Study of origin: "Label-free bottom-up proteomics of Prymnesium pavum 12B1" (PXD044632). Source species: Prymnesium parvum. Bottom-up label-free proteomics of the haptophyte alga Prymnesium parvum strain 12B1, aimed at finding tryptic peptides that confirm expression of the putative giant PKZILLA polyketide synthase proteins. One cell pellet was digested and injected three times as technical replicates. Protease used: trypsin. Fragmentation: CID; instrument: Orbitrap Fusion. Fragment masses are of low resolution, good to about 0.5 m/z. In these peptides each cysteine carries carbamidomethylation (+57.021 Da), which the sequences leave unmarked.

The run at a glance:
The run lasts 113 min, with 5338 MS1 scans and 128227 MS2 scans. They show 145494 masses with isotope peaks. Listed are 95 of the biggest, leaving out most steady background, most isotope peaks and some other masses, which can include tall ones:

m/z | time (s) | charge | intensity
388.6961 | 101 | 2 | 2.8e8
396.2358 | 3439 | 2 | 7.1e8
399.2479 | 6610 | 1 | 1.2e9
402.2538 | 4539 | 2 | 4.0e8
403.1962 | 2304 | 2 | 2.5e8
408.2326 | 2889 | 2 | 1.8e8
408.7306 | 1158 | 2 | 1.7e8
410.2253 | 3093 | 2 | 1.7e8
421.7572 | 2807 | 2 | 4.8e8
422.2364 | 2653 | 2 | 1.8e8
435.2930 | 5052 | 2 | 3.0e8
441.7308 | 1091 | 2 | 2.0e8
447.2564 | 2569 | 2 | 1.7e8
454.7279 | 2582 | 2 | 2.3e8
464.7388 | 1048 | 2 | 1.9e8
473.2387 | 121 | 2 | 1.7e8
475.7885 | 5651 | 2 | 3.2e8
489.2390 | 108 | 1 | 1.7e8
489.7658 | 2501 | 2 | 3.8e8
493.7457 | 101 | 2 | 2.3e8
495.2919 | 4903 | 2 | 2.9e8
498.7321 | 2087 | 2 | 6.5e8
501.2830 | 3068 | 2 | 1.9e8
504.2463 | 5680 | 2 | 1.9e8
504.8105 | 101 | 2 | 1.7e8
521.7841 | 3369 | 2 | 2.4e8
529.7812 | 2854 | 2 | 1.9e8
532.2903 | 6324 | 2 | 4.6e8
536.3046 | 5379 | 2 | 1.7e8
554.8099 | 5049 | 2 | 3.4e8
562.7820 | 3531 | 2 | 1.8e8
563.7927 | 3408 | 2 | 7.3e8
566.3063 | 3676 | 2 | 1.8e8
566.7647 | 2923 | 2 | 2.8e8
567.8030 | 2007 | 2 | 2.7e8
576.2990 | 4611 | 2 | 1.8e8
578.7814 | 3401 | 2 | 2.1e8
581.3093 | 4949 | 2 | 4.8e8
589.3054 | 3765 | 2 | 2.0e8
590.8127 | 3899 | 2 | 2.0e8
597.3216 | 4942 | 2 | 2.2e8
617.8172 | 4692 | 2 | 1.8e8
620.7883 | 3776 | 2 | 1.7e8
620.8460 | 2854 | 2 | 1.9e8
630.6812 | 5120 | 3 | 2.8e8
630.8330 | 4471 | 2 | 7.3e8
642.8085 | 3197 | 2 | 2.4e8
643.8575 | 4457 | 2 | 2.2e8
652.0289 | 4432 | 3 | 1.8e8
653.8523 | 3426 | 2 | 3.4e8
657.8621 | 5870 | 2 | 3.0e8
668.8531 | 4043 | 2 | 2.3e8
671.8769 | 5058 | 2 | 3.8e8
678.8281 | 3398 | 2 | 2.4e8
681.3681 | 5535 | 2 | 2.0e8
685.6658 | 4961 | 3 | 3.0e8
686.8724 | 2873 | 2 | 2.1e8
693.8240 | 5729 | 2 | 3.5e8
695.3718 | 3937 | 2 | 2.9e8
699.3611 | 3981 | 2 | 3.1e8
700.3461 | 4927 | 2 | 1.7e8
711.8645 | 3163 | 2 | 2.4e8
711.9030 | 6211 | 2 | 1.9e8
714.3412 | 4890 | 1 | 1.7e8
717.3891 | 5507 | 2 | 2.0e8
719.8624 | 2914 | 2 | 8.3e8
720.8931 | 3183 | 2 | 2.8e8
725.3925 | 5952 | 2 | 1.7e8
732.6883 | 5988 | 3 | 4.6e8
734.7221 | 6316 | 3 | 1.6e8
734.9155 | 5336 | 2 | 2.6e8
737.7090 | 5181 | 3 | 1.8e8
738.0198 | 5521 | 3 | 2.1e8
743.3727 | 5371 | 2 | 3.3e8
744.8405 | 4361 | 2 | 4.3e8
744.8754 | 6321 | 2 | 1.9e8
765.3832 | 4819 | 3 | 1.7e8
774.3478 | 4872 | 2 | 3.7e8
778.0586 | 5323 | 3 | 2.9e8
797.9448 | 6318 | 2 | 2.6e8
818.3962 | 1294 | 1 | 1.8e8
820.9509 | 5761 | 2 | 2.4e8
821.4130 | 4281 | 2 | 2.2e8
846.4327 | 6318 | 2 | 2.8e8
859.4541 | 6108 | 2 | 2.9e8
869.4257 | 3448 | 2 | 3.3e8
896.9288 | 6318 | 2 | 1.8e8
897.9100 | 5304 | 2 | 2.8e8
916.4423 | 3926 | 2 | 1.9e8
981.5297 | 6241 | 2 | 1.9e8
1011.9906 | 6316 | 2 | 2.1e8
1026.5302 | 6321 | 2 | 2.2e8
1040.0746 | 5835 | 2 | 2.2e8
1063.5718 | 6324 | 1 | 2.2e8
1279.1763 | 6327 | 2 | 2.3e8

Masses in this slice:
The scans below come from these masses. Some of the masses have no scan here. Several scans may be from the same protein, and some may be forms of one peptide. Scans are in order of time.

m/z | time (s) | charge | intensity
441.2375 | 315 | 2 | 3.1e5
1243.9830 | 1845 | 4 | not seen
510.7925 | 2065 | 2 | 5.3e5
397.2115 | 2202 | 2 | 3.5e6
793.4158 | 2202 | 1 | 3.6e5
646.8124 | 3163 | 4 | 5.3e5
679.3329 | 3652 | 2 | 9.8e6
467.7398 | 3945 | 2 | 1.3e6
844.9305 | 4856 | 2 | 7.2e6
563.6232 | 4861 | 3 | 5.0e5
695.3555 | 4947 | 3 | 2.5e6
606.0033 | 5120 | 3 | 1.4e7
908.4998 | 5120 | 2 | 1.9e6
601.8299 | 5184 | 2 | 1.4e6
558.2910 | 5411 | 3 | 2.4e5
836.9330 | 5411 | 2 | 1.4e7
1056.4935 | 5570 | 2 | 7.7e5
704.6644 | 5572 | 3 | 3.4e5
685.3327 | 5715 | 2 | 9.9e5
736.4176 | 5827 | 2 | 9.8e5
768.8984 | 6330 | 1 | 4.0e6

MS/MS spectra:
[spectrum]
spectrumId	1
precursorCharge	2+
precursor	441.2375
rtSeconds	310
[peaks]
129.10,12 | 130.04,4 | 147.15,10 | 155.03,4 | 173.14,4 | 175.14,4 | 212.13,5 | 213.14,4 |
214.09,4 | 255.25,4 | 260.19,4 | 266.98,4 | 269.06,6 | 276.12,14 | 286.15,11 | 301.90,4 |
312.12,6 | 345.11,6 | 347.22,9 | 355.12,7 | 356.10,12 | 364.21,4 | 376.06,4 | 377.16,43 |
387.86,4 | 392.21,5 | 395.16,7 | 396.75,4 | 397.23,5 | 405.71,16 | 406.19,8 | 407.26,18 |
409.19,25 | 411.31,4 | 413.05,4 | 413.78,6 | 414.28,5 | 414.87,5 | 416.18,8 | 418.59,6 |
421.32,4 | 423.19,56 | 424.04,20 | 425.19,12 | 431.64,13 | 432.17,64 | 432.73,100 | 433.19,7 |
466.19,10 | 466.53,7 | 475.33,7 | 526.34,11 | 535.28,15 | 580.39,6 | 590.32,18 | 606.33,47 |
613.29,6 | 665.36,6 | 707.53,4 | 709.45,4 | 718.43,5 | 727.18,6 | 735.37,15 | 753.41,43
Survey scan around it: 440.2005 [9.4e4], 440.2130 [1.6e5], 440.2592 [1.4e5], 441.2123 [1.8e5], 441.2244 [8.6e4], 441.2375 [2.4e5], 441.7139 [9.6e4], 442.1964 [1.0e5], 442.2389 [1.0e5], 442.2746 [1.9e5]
Labelled peaks:
129.10: y1-H2O
147.15: y1
377.16: y6^2
407.26: b3
432.73: prec-H2O^2
475.33: y4
590.32: y5
718.43: b6-NH3
735.37: b6
753.41: y6
Putative peptide: KYDVTQK
Reliability: likely
Other candidates: none

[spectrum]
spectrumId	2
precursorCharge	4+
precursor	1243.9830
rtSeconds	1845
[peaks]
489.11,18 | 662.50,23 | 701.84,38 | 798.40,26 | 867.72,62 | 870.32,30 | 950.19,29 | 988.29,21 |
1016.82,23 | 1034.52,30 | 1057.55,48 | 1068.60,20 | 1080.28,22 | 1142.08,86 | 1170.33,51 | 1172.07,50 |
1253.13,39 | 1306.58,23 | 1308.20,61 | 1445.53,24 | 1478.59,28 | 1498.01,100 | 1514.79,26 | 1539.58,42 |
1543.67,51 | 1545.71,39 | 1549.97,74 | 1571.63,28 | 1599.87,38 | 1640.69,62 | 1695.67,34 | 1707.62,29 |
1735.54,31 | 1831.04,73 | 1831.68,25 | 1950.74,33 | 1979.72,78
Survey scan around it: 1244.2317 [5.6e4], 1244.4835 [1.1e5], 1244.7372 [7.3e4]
Labelled peaks: no assignments
Putative peptide: not identified

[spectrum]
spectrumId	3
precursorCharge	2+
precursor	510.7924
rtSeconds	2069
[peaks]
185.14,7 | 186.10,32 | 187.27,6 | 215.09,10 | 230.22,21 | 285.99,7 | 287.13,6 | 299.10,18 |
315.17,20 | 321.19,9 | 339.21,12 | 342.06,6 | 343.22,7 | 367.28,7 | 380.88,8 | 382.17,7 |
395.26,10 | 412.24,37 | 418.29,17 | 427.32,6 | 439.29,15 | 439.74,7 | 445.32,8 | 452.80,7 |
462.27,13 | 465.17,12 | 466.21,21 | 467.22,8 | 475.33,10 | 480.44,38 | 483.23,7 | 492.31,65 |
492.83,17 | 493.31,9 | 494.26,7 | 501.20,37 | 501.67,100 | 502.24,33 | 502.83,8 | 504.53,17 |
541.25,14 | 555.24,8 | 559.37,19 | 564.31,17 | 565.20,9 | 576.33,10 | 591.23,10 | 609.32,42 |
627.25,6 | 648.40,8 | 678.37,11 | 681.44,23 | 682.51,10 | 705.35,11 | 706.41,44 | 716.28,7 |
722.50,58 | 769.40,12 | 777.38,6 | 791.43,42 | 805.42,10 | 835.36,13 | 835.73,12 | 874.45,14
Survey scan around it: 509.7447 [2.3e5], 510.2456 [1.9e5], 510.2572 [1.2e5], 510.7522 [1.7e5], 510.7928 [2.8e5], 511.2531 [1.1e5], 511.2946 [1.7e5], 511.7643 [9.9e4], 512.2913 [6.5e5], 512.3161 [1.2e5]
Labelled peaks:
186.10: b2
299.10: b3
395.26: b4-NH3
412.24: b4
418.29: y7^2
475.33: y8^2
480.44: y4
501.67: prec-H2O^2
541.25: b5
609.32: y5
705.35: y6-NH3
722.50: y6
835.36: y7
874.45: b8
Putative peptide: ANILEPVHK
Reliability: confident
Other candidates: none

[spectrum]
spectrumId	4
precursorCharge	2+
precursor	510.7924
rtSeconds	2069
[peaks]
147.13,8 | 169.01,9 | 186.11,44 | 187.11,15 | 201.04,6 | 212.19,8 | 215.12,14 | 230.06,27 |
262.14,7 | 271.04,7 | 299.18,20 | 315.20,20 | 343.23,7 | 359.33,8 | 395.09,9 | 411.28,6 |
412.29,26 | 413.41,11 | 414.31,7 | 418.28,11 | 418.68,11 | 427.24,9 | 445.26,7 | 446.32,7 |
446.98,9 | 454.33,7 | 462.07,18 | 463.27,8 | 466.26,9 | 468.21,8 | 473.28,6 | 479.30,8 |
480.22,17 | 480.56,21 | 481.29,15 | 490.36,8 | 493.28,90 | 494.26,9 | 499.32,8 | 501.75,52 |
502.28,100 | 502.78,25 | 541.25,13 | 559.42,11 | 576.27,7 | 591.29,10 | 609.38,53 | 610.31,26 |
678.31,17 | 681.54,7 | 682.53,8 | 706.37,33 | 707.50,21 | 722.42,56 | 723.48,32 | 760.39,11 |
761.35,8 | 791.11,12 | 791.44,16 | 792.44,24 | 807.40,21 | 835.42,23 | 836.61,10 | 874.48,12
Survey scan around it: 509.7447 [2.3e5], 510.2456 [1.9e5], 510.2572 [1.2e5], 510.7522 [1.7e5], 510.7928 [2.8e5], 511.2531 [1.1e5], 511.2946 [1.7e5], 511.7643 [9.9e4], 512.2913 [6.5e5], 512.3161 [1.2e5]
The same precursor as scan 3 and at about the same time. Shared peaks include scan 3's b4, b5, b8, y4, y5, y6, y7 and y7^2.
Labelled peaks:
147.13: y1
169.01: b2-NH3
186.11: b2
299.18: b3
412.29: b4
418.28: y7^2
480.22: y4
502.28: prec-H2O^2
541.25: b5
609.38: y5
610.31: y5 isotope
722.42: y6
723.48: y6 isotope
835.42: y7
836.61: y7 isotope
874.48: b8
Putative peptide: ANILEPVHK
Reliability: confident
Other candidates: none

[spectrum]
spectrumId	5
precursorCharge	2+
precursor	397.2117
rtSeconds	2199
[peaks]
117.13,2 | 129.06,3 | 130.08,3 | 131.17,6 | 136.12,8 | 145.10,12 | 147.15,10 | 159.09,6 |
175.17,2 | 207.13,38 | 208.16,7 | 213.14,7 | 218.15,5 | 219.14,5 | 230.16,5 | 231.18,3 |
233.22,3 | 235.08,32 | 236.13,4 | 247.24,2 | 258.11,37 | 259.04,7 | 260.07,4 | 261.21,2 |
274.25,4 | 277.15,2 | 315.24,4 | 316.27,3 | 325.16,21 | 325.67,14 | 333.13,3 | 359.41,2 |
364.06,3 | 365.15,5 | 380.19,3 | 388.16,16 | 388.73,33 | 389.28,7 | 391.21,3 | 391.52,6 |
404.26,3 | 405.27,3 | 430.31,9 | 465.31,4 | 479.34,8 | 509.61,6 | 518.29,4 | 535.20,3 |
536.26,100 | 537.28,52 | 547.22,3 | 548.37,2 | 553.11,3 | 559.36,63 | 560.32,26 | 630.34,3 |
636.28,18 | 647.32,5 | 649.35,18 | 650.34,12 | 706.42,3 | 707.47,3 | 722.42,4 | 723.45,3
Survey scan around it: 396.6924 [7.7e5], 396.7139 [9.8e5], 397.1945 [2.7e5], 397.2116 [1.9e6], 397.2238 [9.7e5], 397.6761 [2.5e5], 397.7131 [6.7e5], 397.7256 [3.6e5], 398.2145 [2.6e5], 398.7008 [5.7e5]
Labelled peaks:
117.13: a2
129.06: y1-H2O
130.08: y1-NH3
145.10: b2
147.15: y1
218.15: y2
230.16: a3
258.11: b3
315.24: b4
325.16: y6^2
365.15: y3
388.16: prec-H2O^2
479.34: y4
536.26: y5
630.34: b7-NH3
647.32: b7
649.35: y6
706.42: y7
Putative peptide: SGIGNFAK
Reliability: confident
Other candidates: none

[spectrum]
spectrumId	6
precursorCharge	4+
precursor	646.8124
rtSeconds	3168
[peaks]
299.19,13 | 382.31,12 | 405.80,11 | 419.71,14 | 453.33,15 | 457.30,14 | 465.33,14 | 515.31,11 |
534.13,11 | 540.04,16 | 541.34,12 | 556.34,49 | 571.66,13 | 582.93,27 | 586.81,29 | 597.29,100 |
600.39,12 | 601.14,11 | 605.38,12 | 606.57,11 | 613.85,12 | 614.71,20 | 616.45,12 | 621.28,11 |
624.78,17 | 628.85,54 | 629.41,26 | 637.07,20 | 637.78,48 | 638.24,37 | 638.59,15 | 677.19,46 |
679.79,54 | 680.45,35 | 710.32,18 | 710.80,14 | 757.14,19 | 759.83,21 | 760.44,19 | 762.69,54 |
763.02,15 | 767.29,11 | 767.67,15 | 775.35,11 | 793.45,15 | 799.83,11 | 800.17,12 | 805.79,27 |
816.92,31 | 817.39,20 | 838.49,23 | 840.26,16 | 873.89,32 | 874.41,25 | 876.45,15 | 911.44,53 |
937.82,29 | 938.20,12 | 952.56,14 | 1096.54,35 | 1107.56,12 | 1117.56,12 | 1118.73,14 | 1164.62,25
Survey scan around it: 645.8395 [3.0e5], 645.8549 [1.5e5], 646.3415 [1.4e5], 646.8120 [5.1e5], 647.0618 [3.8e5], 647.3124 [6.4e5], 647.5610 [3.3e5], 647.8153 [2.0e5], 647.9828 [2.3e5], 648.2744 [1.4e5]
Labelled peaks:
299.19: b3
556.34: b5
586.81: y12^2
613.85: b12^2
677.19: y20^3
679.79: y13^2
710.32: b7
759.83: y14^2
762.69: y22^3
767.29: b8
816.92: y15^2
838.49: b9
873.89: y16^2
938.20: y18^2
952.56: b10
1118.73: b22-H2O^2
Putative peptide: GLKPCPGGANNCWSTAGPGKNELAK
Reliability: confident
Other candidates: none

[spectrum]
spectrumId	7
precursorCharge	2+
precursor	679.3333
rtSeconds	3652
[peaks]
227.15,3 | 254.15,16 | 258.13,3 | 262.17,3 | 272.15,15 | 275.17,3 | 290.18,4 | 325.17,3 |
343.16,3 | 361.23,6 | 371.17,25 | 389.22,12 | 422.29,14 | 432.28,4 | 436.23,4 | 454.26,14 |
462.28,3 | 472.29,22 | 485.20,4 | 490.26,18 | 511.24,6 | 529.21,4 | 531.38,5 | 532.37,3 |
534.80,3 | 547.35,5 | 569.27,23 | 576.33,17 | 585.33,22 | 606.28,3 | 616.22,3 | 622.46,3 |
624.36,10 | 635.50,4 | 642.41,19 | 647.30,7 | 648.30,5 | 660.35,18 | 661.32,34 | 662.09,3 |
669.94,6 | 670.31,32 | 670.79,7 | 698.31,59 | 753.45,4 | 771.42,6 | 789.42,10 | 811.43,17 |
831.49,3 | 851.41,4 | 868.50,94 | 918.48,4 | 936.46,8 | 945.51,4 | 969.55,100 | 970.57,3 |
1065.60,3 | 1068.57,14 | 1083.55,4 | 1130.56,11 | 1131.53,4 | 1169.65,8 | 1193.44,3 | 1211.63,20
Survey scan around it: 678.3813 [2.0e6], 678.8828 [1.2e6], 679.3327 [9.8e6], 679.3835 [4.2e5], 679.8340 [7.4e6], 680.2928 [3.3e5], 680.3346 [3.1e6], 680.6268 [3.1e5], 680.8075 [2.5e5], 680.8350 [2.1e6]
Labelled peaks:
258.13: y2-NH3
262.17: a3
272.15: b3-H2O
275.17: y2
290.18: b3
361.23: a4
371.17: b4-H2O
389.22: b4
422.29: y3
462.28: a5
472.29: b5-H2O
490.26: b5
529.21: b6-H2O
534.80: y9^2
547.35: b6
569.27: y4
576.33: y10-H2O^2
585.33: y10^2
642.41: b7-H2O
660.35: b7
670.31: prec-H2O^2
698.31: y5
771.42: b8-H2O
789.42: b8
811.43: y6
851.41: y7-NH3
868.50: y7
918.48: b9-H2O
936.46: b9
969.55: y8
970.57: y8 isotope
1065.60: b10-H2O
1068.57: y9
1083.55: b10
1169.65: y10
1211.63: b11
Putative peptide: STTVTGIEM[+15.9949]FQK
Reliability: confident
Other candidates: none

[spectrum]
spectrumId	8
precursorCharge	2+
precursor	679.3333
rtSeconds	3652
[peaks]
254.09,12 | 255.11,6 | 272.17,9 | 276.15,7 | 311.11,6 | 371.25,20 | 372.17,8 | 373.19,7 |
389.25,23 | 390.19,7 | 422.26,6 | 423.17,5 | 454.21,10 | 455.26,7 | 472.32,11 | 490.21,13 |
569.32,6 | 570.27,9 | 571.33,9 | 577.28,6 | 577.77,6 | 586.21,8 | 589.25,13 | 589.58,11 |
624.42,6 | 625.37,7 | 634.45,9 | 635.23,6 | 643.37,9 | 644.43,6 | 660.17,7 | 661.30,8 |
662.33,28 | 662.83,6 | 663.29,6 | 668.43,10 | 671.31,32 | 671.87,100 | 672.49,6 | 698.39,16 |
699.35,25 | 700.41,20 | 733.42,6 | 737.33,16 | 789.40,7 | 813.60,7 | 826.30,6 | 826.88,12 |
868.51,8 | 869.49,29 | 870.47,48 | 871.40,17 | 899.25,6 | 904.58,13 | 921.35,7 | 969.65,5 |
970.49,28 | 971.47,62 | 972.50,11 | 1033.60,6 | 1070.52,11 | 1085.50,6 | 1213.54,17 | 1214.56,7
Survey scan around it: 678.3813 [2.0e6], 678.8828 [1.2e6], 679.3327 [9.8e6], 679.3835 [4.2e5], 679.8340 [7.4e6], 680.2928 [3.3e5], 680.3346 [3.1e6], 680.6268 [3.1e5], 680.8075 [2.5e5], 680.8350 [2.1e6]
The same precursor as scan 7 and at about the same time. The peaks in common include that scan's b4, b5, b8, y3, y4, y5, y7 and y8.
Labelled peaks:
272.17: b3-H2O
371.25: b4-H2O
389.25: b4
390.19: b4 isotope
422.26: y3
472.32: b5-H2O
490.21: b5
569.32: y4
671.31: prec-NH3^2
698.39: y5
789.40: b8
868.51: y7
969.65: y8
Putative peptide: STTVTGIEM[+15.9949]FQK
Reliability: probable
Other candidates: none

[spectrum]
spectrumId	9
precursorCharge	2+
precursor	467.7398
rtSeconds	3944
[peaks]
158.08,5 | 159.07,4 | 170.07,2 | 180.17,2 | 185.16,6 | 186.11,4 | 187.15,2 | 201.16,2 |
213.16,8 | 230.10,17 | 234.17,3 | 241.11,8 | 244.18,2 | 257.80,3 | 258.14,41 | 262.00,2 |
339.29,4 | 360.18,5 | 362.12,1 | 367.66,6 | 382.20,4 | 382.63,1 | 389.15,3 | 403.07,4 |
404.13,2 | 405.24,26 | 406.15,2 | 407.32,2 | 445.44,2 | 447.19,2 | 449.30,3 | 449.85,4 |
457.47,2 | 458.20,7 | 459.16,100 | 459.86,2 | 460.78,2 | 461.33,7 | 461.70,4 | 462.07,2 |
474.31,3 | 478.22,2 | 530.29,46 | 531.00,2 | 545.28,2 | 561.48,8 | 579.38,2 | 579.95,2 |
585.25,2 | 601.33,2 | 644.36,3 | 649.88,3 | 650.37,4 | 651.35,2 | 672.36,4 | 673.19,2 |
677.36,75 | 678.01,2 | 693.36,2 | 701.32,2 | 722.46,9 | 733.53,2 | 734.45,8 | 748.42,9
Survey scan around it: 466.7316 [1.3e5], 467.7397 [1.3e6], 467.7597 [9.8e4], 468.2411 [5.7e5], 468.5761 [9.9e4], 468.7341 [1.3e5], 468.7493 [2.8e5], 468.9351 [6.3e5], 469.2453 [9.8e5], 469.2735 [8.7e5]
Labelled peaks:
230.10: a2
234.17: y2
258.14: b2
405.24: b3
406.15: b3 isotope
459.16: prec-H2O^2
474.31: a4
530.29: y6
677.36: y7
701.32: b7
748.42: y8
Putative peptide: WAFPAGASK
Reliability: likely
Other candidates: none

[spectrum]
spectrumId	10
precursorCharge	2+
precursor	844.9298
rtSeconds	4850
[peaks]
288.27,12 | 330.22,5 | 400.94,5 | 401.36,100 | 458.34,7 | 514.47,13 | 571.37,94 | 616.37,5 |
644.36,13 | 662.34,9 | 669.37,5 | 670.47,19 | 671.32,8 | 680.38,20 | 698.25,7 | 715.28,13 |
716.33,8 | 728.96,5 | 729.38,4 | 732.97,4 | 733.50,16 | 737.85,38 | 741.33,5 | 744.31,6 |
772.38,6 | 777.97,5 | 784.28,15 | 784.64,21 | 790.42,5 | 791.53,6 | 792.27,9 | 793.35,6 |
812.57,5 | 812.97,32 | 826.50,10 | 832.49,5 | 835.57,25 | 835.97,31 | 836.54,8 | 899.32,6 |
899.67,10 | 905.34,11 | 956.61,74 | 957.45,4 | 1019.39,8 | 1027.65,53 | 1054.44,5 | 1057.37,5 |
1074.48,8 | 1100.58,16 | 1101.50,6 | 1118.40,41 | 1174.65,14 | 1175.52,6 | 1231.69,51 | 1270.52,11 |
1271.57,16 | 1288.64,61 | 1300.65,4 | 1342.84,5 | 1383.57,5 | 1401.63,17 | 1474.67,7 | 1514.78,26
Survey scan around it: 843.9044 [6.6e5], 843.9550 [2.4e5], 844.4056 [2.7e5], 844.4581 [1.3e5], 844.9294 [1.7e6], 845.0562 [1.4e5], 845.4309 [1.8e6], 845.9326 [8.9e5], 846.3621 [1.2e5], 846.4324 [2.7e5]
Labelled peaks:
288.27: y2
330.22: b3
401.36: y3
458.34: b4
514.47: y4 or y10^2
571.37: y5
616.37: y12^2
644.36: b6-H2O
662.34: b6
670.47: y6
671.32: y6 isotope
680.38: y13^2
715.28: b7-H2O
728.96: y14-H2O^2
733.50: b7
737.85: y14^2
772.38: b8-H2O
784.64: y7
790.42: b8
835.97: prec-H2O^2
899.67: y8
905.34: b9
956.61: y9
957.45: y9 isotope
1019.39: b10
1027.65: y10
1100.58: b11-H2O
1118.40: b11
1174.65: y11
1175.52: b12
1231.69: y12
1270.52: b13-H2O
1271.57: b13-NH3
1288.64: b13
1342.84: y13-NH3
1383.57: b14-H2O
1401.63: b14
1474.67: y14
1514.78: b15
Putative peptide: TLDQGM[+15.9949]AGDNVGILIR
Reliability: confident
Other candidates: none

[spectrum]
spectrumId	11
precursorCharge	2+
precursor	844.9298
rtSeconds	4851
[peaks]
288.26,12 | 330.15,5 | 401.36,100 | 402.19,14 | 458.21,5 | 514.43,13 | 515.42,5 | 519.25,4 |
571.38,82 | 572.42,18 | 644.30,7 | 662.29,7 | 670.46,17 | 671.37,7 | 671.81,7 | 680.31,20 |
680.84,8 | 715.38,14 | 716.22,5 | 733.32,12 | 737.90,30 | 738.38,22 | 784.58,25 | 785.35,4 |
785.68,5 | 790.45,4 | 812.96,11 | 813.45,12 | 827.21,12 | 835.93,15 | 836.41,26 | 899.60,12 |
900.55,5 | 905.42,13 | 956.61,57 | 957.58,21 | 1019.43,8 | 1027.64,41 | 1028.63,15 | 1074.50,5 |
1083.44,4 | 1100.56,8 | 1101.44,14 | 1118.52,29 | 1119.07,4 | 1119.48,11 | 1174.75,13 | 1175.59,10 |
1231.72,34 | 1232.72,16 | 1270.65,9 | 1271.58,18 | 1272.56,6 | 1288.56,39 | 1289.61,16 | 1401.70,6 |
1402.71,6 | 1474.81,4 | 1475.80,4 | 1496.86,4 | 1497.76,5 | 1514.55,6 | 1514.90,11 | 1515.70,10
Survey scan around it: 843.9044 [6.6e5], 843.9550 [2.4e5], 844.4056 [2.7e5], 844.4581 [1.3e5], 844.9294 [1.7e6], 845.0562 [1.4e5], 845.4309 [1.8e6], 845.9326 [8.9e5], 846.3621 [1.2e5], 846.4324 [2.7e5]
Same precursor as scan 10 and at about the same time. Recurring here: that scan's y8, y9, y10, y11, y12, y13^2, y14 and y14^2.
Labelled peaks:
288.26: y2
330.15: b3
401.36: y3
402.19: y3 isotope
458.21: b4
514.43: y4
571.38: y5
572.42: y5 isotope
644.30: b6-H2O
662.29: b6
670.46: y6
671.37: y6 isotope
680.31: y13^2
715.38: b7-H2O
733.32: b7
737.90: y14^2
784.58: y7
790.45: b8
835.93: prec-H2O^2
899.60: y8
900.55: y8 isotope
905.42: b9
956.61: y9
957.58: y9 isotope
1019.43: b10
1027.64: y10
1028.63: y10 isotope
1100.56: b11-H2O
1101.44: b11-NH3
1118.52: b11
1174.75: y11
1175.59: b12
1231.72: y12
1232.72: y12 isotope
1270.65: b13-H2O
1271.58: b13-NH3
1272.56: b13-NH3 isotope
1288.56: b13
1289.61: b13 isotope
1401.70: b14
1402.71: b14 isotope
1474.81: y14
1475.80: y14 isotope
1496.86: b15-H2O
1497.76: b15-NH3
1514.90: b15
Putative peptide: TLDQGM[+15.9949]AGDNVGILIR
Reliability: confident
Other candidates: none

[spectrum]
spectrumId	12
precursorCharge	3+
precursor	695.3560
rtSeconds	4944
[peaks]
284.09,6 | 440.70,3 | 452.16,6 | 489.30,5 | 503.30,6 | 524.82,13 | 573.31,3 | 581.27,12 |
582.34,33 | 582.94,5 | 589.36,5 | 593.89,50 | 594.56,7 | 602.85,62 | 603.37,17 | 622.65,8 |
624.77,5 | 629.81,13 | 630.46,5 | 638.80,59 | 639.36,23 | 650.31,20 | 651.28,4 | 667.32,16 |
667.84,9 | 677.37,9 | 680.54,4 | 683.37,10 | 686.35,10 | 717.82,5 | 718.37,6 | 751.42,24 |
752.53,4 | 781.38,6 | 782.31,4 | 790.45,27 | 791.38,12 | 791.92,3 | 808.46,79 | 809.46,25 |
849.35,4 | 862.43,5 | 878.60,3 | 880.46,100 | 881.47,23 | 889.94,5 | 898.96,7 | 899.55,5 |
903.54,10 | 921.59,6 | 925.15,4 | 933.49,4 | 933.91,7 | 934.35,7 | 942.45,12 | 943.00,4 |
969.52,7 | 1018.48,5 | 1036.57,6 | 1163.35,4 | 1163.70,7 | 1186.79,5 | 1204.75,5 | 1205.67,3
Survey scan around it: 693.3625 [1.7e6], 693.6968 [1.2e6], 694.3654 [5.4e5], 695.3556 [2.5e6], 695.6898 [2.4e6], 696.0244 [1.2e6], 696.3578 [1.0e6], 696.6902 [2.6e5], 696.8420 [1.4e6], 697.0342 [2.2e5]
Labelled peaks:
489.30: b10^2
503.30: y5
524.82: b11^2
581.27: a6
582.34: b12^2
593.89: y12-H2O^2 or y18-H2O^3
602.85: y12^2
629.81: b13-H2O^2
638.80: b13^2
650.31: y6
651.28: y6 isotope
667.32: b14^2
717.82: b15^2
751.42: y7
752.53: y7 isotope
781.38: b8
782.31: b8 isotope
790.45: y8-H2O
808.46: y8
809.46: y8 isotope
862.43: b9-H2O
880.46: b9
881.47: b9 isotope
898.96: y18^2
903.54: y9-H2O
921.59: y9
942.45: y19^2
969.52: b20^2
1036.57: y10
1163.70: b12
1204.75: y12
1205.67: y12 isotope
Putative peptide: SLSPSHTAVPADIGTFDGIAK
Reliability: confident
Other candidates: none

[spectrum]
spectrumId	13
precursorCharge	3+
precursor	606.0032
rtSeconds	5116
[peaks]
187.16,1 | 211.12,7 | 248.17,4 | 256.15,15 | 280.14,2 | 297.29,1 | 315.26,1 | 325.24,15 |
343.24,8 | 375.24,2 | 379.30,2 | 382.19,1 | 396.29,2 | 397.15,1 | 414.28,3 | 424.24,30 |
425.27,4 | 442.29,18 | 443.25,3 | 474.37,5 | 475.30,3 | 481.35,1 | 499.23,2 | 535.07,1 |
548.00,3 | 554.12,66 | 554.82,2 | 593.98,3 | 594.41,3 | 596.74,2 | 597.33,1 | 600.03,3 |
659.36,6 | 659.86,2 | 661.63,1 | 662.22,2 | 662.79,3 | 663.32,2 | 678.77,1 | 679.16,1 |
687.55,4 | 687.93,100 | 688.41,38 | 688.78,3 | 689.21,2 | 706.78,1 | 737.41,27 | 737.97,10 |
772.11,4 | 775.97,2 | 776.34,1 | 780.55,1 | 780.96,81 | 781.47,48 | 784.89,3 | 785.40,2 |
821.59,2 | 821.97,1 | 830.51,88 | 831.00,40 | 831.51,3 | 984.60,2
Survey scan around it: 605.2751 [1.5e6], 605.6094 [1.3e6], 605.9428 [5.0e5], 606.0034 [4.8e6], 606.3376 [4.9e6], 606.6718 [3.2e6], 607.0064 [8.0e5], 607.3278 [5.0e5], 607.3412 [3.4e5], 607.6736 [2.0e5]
Labelled peaks:
248.17: y2
256.15: b3
325.24: b4-H2O
343.24: b4
414.28: a5
424.24: b5-H2O
425.27: b5-H2O isotope
442.29: b5
443.25: b5 isotope
474.37: y4-NH3
499.23: b6
554.12: y16^3
659.36: y12^2
687.93: y13^2
737.41: y14^2
772.11: y15-H2O^2
780.96: y15^2
784.89: b16^2
830.51: y16^2
Putative peptide: GVVSVGDTVELVGLKDTK
Reliability: probable
Other candidates: none

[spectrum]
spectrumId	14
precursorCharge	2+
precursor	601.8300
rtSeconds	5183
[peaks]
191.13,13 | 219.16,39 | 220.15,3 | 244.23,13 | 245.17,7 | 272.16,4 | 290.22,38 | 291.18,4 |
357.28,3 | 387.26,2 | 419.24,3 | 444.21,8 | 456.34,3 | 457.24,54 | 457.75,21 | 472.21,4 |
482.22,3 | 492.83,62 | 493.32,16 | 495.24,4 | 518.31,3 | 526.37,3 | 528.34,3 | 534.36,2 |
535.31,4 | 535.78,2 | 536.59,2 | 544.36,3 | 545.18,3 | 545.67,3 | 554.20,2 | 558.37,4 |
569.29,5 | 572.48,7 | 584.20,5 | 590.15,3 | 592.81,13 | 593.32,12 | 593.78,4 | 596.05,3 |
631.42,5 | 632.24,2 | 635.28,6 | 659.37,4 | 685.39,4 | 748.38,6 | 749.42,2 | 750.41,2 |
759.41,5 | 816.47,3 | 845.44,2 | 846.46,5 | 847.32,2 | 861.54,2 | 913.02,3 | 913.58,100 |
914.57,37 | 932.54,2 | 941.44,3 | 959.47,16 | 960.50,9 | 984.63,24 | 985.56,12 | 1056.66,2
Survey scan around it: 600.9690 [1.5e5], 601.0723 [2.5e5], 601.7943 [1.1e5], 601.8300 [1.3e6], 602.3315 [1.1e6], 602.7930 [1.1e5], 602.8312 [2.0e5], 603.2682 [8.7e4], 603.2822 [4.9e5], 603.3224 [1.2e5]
Labelled peaks:
191.13: a2
219.16: b2
244.23: y2
272.16: b3-H2O
290.22: b3
357.28: y3
387.26: b4
457.24: y8^2
492.83: y9^2
518.31: b5
528.34: y10^2
572.48: y5
592.81: prec-H2O^2
631.42: b6
632.24: b6 isotope
685.39: y6
759.41: b7
816.47: y7
846.46: b8
847.32: b8 isotope
913.58: y8
914.57: y8 isotope
959.47: b9
960.50: b9 isotope
984.63: y9
985.56: y9 isotope
1056.66: b10
Putative peptide: FAAPMLQSLPK
Reliability: confident
Other candidates: none

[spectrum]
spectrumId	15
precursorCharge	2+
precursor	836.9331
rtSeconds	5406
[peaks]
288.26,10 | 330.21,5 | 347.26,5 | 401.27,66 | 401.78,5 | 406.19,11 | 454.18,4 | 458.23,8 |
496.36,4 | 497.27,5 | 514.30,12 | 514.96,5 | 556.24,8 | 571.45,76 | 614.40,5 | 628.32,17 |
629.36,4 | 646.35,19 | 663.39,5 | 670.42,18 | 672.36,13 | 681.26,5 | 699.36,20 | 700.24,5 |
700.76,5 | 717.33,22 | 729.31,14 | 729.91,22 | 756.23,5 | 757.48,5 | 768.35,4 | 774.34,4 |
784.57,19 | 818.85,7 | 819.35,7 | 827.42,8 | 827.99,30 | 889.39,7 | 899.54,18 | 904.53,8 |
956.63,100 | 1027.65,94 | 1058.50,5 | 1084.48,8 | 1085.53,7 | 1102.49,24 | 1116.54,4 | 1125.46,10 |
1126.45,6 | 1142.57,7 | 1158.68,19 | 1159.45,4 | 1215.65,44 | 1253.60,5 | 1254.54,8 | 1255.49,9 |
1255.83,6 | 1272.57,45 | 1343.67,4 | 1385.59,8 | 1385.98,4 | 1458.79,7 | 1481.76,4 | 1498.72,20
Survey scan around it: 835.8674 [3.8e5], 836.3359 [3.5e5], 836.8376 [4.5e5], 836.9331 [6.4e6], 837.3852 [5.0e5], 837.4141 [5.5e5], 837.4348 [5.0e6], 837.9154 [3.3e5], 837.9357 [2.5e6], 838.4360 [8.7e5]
Compared with scan 10, this peptide measures about 15.99 Da lighter. Shared peaks include that scan's y2, y3, y5, y6, y7, y8, y9 and y10. Moved by the same mass: scan 10's b6 to 646.35, b7 to 717.33, b8 to 774.34, b9 to 889.39, b11 to 1102.49.
Labelled peaks:
288.26: y2
330.21: b3
401.27: y3
458.23: b4
496.36: y4-H2O
497.27: b5-H2O
514.30: y4 or y10^2
571.45: y5
628.32: b6-H2O
646.35: b6
663.39: y13-H2O^2
670.42: y6
672.36: y13^2
699.36: b7-H2O
717.33: b7
729.91: y14^2
774.34: b8
784.57: y7
827.99: prec-H2O^2
889.39: b9
899.54: y8
956.63: y9
1027.65: y10
1084.48: b11-H2O
1102.49: b11
1142.57: b12-NH3
1158.68: y11
1215.65: y12
1254.54: b13-H2O
1255.49: b13-NH3
1272.57: b13
1343.67: y13
1385.59: b14
1458.79: y14
1481.76: b15-NH3
1498.72: b15
Putative peptide: TLDQGMAGDNVGILIR
Reliability: confident
Other candidates: none

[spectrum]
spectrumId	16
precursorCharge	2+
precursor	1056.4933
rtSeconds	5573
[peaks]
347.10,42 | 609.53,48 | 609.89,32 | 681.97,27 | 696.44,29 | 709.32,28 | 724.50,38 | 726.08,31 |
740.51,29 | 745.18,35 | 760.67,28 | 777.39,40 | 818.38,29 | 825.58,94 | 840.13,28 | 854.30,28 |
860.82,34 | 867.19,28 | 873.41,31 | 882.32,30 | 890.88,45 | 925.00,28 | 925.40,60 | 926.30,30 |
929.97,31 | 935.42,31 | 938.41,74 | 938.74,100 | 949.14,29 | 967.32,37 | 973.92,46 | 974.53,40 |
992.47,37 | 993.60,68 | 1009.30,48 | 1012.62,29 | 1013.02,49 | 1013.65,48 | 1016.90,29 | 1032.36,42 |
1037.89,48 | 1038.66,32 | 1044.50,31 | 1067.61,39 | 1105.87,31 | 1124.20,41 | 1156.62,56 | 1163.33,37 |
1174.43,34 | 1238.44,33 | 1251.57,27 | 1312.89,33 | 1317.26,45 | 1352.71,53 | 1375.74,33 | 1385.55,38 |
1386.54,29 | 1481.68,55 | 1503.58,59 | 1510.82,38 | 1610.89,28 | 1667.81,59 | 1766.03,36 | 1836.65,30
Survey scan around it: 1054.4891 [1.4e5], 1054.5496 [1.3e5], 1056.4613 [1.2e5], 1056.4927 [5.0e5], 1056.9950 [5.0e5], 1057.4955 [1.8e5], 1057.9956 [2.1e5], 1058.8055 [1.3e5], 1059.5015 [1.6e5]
Labelled peaks:
347.10: y3
609.53: y5
724.50: y6
825.58: y7
890.88: y16^2
938.74: y8
1174.43: b11
1238.44: y11
1352.71: y12
1481.68: y13
1503.58: b14
1610.89: y14
1667.81: y15
Putative peptide: AMELGEENNSVLTDYVATR
Reliability: confident
Other candidates: none

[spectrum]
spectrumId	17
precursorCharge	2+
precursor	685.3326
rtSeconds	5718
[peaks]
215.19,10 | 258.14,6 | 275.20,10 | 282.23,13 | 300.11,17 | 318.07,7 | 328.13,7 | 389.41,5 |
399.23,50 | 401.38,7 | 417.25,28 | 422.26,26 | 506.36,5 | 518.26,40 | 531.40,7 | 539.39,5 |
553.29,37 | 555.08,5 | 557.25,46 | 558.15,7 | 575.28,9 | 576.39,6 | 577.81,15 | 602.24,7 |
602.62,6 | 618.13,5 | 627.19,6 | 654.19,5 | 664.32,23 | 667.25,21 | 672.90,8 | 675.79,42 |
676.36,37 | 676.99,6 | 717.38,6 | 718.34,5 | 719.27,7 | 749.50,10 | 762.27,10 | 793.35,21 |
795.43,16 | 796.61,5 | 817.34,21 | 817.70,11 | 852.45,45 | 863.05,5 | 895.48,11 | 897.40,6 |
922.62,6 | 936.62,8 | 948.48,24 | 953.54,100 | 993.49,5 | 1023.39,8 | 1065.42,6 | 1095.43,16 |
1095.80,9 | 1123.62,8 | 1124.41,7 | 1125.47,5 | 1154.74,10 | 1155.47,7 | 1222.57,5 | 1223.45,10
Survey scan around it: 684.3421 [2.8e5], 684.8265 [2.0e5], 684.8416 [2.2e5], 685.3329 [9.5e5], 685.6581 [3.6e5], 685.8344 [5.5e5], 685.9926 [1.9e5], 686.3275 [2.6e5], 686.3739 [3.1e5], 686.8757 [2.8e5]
Against scan 7, the neutral mass is about 12.00 Da heavier. Recurring here: scan 7's y2 and y3. Shifted by that mass: that scan's b9 to 948.48, b10 to 1095.43, b11 to 1223.45.
Labelled peaks:
258.14: y2-NH3
275.20: y2
300.11: b3-H2O
318.07: b3
399.23: b4-H2O
417.25: b4
422.26: y3
518.26: b5
553.29: y4
557.25: b6-H2O
558.15: b6-H2O isotope
575.28: b6
664.32: y5-H2O
676.36: prec-H2O^2
795.43: y6
796.61: y6 isotope
817.34: b8
852.45: y7
948.48: b9
953.54: y8
1095.43: b10
1223.45: b11
Putative peptide: [+27.9949]-STTVTGIEMFQK
Reliability: probable
Other candidates: none

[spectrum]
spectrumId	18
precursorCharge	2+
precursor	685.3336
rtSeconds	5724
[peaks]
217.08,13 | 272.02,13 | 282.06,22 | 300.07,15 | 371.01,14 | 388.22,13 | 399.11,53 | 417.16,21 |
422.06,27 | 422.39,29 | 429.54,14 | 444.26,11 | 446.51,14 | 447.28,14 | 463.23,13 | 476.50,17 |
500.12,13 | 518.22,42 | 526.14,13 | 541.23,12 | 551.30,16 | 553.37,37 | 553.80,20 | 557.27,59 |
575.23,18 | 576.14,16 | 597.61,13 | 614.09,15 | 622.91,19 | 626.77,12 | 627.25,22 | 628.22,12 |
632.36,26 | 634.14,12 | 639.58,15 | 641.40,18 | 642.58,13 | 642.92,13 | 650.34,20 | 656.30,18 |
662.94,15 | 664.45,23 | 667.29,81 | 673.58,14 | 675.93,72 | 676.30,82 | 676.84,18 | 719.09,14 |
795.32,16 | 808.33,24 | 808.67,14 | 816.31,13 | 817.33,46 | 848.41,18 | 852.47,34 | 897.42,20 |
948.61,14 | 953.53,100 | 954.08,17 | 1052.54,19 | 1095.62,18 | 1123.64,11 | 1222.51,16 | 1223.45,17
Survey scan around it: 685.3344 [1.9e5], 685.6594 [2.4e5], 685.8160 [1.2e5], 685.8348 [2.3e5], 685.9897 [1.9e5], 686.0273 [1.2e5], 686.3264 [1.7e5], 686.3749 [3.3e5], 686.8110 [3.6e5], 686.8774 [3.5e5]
Same precursor as scan 17 and at about the same time. Recurring here: that scan's b9, b10, b11, y3, y4, y6, y7 and y8.
Labelled peaks:
217.08: b2
300.07: b3-H2O
399.11: b4-H2O
417.16: b4
422.39: y3
500.12: b5-H2O
518.22: b5
553.37: y4
557.27: b6-H2O
575.23: b6
676.30: prec-H2O^2
795.32: y6
817.33: b8
852.47: y7
948.61: b9
953.53: y8
1052.54: y9
1095.62: b10
1223.45: b11
Putative peptide: [+27.9949]-STTVTGIEMFQK
Reliability: probable
Other candidates: none

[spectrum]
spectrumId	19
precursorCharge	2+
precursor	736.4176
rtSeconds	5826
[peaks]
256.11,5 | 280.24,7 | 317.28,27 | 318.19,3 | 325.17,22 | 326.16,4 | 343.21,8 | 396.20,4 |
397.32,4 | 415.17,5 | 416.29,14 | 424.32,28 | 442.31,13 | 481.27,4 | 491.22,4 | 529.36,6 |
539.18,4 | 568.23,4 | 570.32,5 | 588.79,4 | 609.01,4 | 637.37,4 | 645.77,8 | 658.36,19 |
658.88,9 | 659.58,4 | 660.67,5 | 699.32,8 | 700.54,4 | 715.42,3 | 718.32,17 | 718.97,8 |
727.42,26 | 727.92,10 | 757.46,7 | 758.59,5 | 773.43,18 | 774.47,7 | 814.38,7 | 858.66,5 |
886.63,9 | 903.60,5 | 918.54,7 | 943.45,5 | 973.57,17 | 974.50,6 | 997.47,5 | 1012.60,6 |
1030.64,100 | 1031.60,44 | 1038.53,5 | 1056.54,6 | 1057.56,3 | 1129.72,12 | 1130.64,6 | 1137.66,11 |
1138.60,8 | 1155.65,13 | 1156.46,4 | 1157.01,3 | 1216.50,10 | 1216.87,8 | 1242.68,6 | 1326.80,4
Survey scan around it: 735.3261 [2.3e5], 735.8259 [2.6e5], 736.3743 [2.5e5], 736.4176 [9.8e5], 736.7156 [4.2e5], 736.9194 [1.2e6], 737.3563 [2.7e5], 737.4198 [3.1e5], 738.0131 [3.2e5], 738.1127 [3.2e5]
Compared with scan 13, the neutral mass is about 344.17 Da lighter. Recurring here: that scan's b3, b4 and b5. Shifted by that mass, divided by the ion's charge: scan 13's y15^2 to 609.01 (y12^2 here), y16^2 to 658.88 (y13^2 here).
Labelled peaks:
256.11: b3
317.28: y3
325.17: b4-H2O
343.21: b4
416.29: y4
424.32: b5-H2O
442.31: b5
481.27: b6-H2O
529.36: y5
609.01: y12^2
658.88: y13^2
715.42: b8
727.42: prec-H2O^2
757.46: y7
814.38: b9
858.66: y8
943.45: b10
973.57: y9
974.50: y9 isotope
1012.60: y10-H2O
1030.64: y10
1031.60: y10 isotope
1038.53: b11-H2O
1056.54: b11
1057.56: b11 isotope
1129.72: y11
1130.64: y11 isotope
1137.66: b12-H2O
1138.60: b12-H2O isotope
1155.65: b12
1156.46: b12 isotope
Putative peptide: GVVSVGDTVELVGLK
Reliability: confident
Other candidates: none

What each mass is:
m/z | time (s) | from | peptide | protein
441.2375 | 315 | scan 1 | KYDVTQK (uncertain) | Mitogen-activated protein kinase (A0AB34J770), if the peptide is right
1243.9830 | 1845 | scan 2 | unassigned | -
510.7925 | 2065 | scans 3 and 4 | ANILEPVHK | Mitogen-activated protein kinase (A0AB34J770)
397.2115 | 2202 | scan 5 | SGIGNFAK | 4a-hydroxytetrahydrobiopterin dehydratase (A0AB34INY4)
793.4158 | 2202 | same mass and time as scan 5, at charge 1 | SGIGNFAK | 4a-hydroxytetrahydrobiopterin dehydratase (A0AB34INY4)
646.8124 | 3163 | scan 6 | GLKPCPGGANNCWSTAGPGKNELAK | 4a-hydroxytetrahydrobiopterin dehydratase (A0AB34INY4)
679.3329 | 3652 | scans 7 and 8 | STTVTGIEM[+15.9949]FQK | tufA
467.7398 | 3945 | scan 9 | WAFPAGASK (uncertain) | 4a-hydroxytetrahydrobiopterin dehydratase (A0AB34INY4), if the peptide is right
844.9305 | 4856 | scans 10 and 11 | TLDQGM[+15.9949]AGDNVGILIR | tufA
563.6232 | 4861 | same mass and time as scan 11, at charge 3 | TLDQGM[+15.9949]AGDNVGILIR | tufA
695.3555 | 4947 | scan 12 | SLSPSHTAVPADIGTFDGIAK | Uncharacterized protein (A0AB34JFH2)
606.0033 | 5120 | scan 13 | GVVSVGDTVELVGLKDTK | tufA
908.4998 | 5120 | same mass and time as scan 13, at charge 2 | GVVSVGDTVELVGLKDTK | tufA
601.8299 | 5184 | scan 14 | FAAPMLQSLPK | Mitogen-activated protein kinase (A0AB34J770)
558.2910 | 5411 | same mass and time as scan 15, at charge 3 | TLDQGMAGDNVGILIR | tufA
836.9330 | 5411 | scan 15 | TLDQGMAGDNVGILIR | tufA
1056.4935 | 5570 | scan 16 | AMELGEENNSVLTDYVATR | Mitogen-activated protein kinase (A0AB34J770)
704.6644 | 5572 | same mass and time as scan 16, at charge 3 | AMELGEENNSVLTDYVATR | Mitogen-activated protein kinase (A0AB34J770)
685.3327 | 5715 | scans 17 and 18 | [+27.9949]-STTVTGIEMFQK | tufA
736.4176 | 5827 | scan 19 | GVVSVGDTVELVGLK | tufA
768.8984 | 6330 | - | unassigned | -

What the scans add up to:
- Scans 3, 4, 14 and 16: 3 peptides of Mitogen-activated protein kinase (AB1Y20_002178, A0AB34J770). These scans cover residues 108-116, 166-184 and 252-262 of its 366 residues. Scan 1 may belong here too.
- Scans 5 and 6: 2 peptides of 4a-hydroxytetrahydrobiopterin dehydratase (AB1Y20_013313, A0AB34INY4). These scans cover residues 47-71 and 126-133 of its 193 residues. Scan 9 may belong here too.
- Scans 7, 8, 10, 11, 13, 15, 17, 18 and 19: 4 peptides of Elongation factor Tu (tufA, B7FC96). These scans cover residues 157-202 of its 249 residues.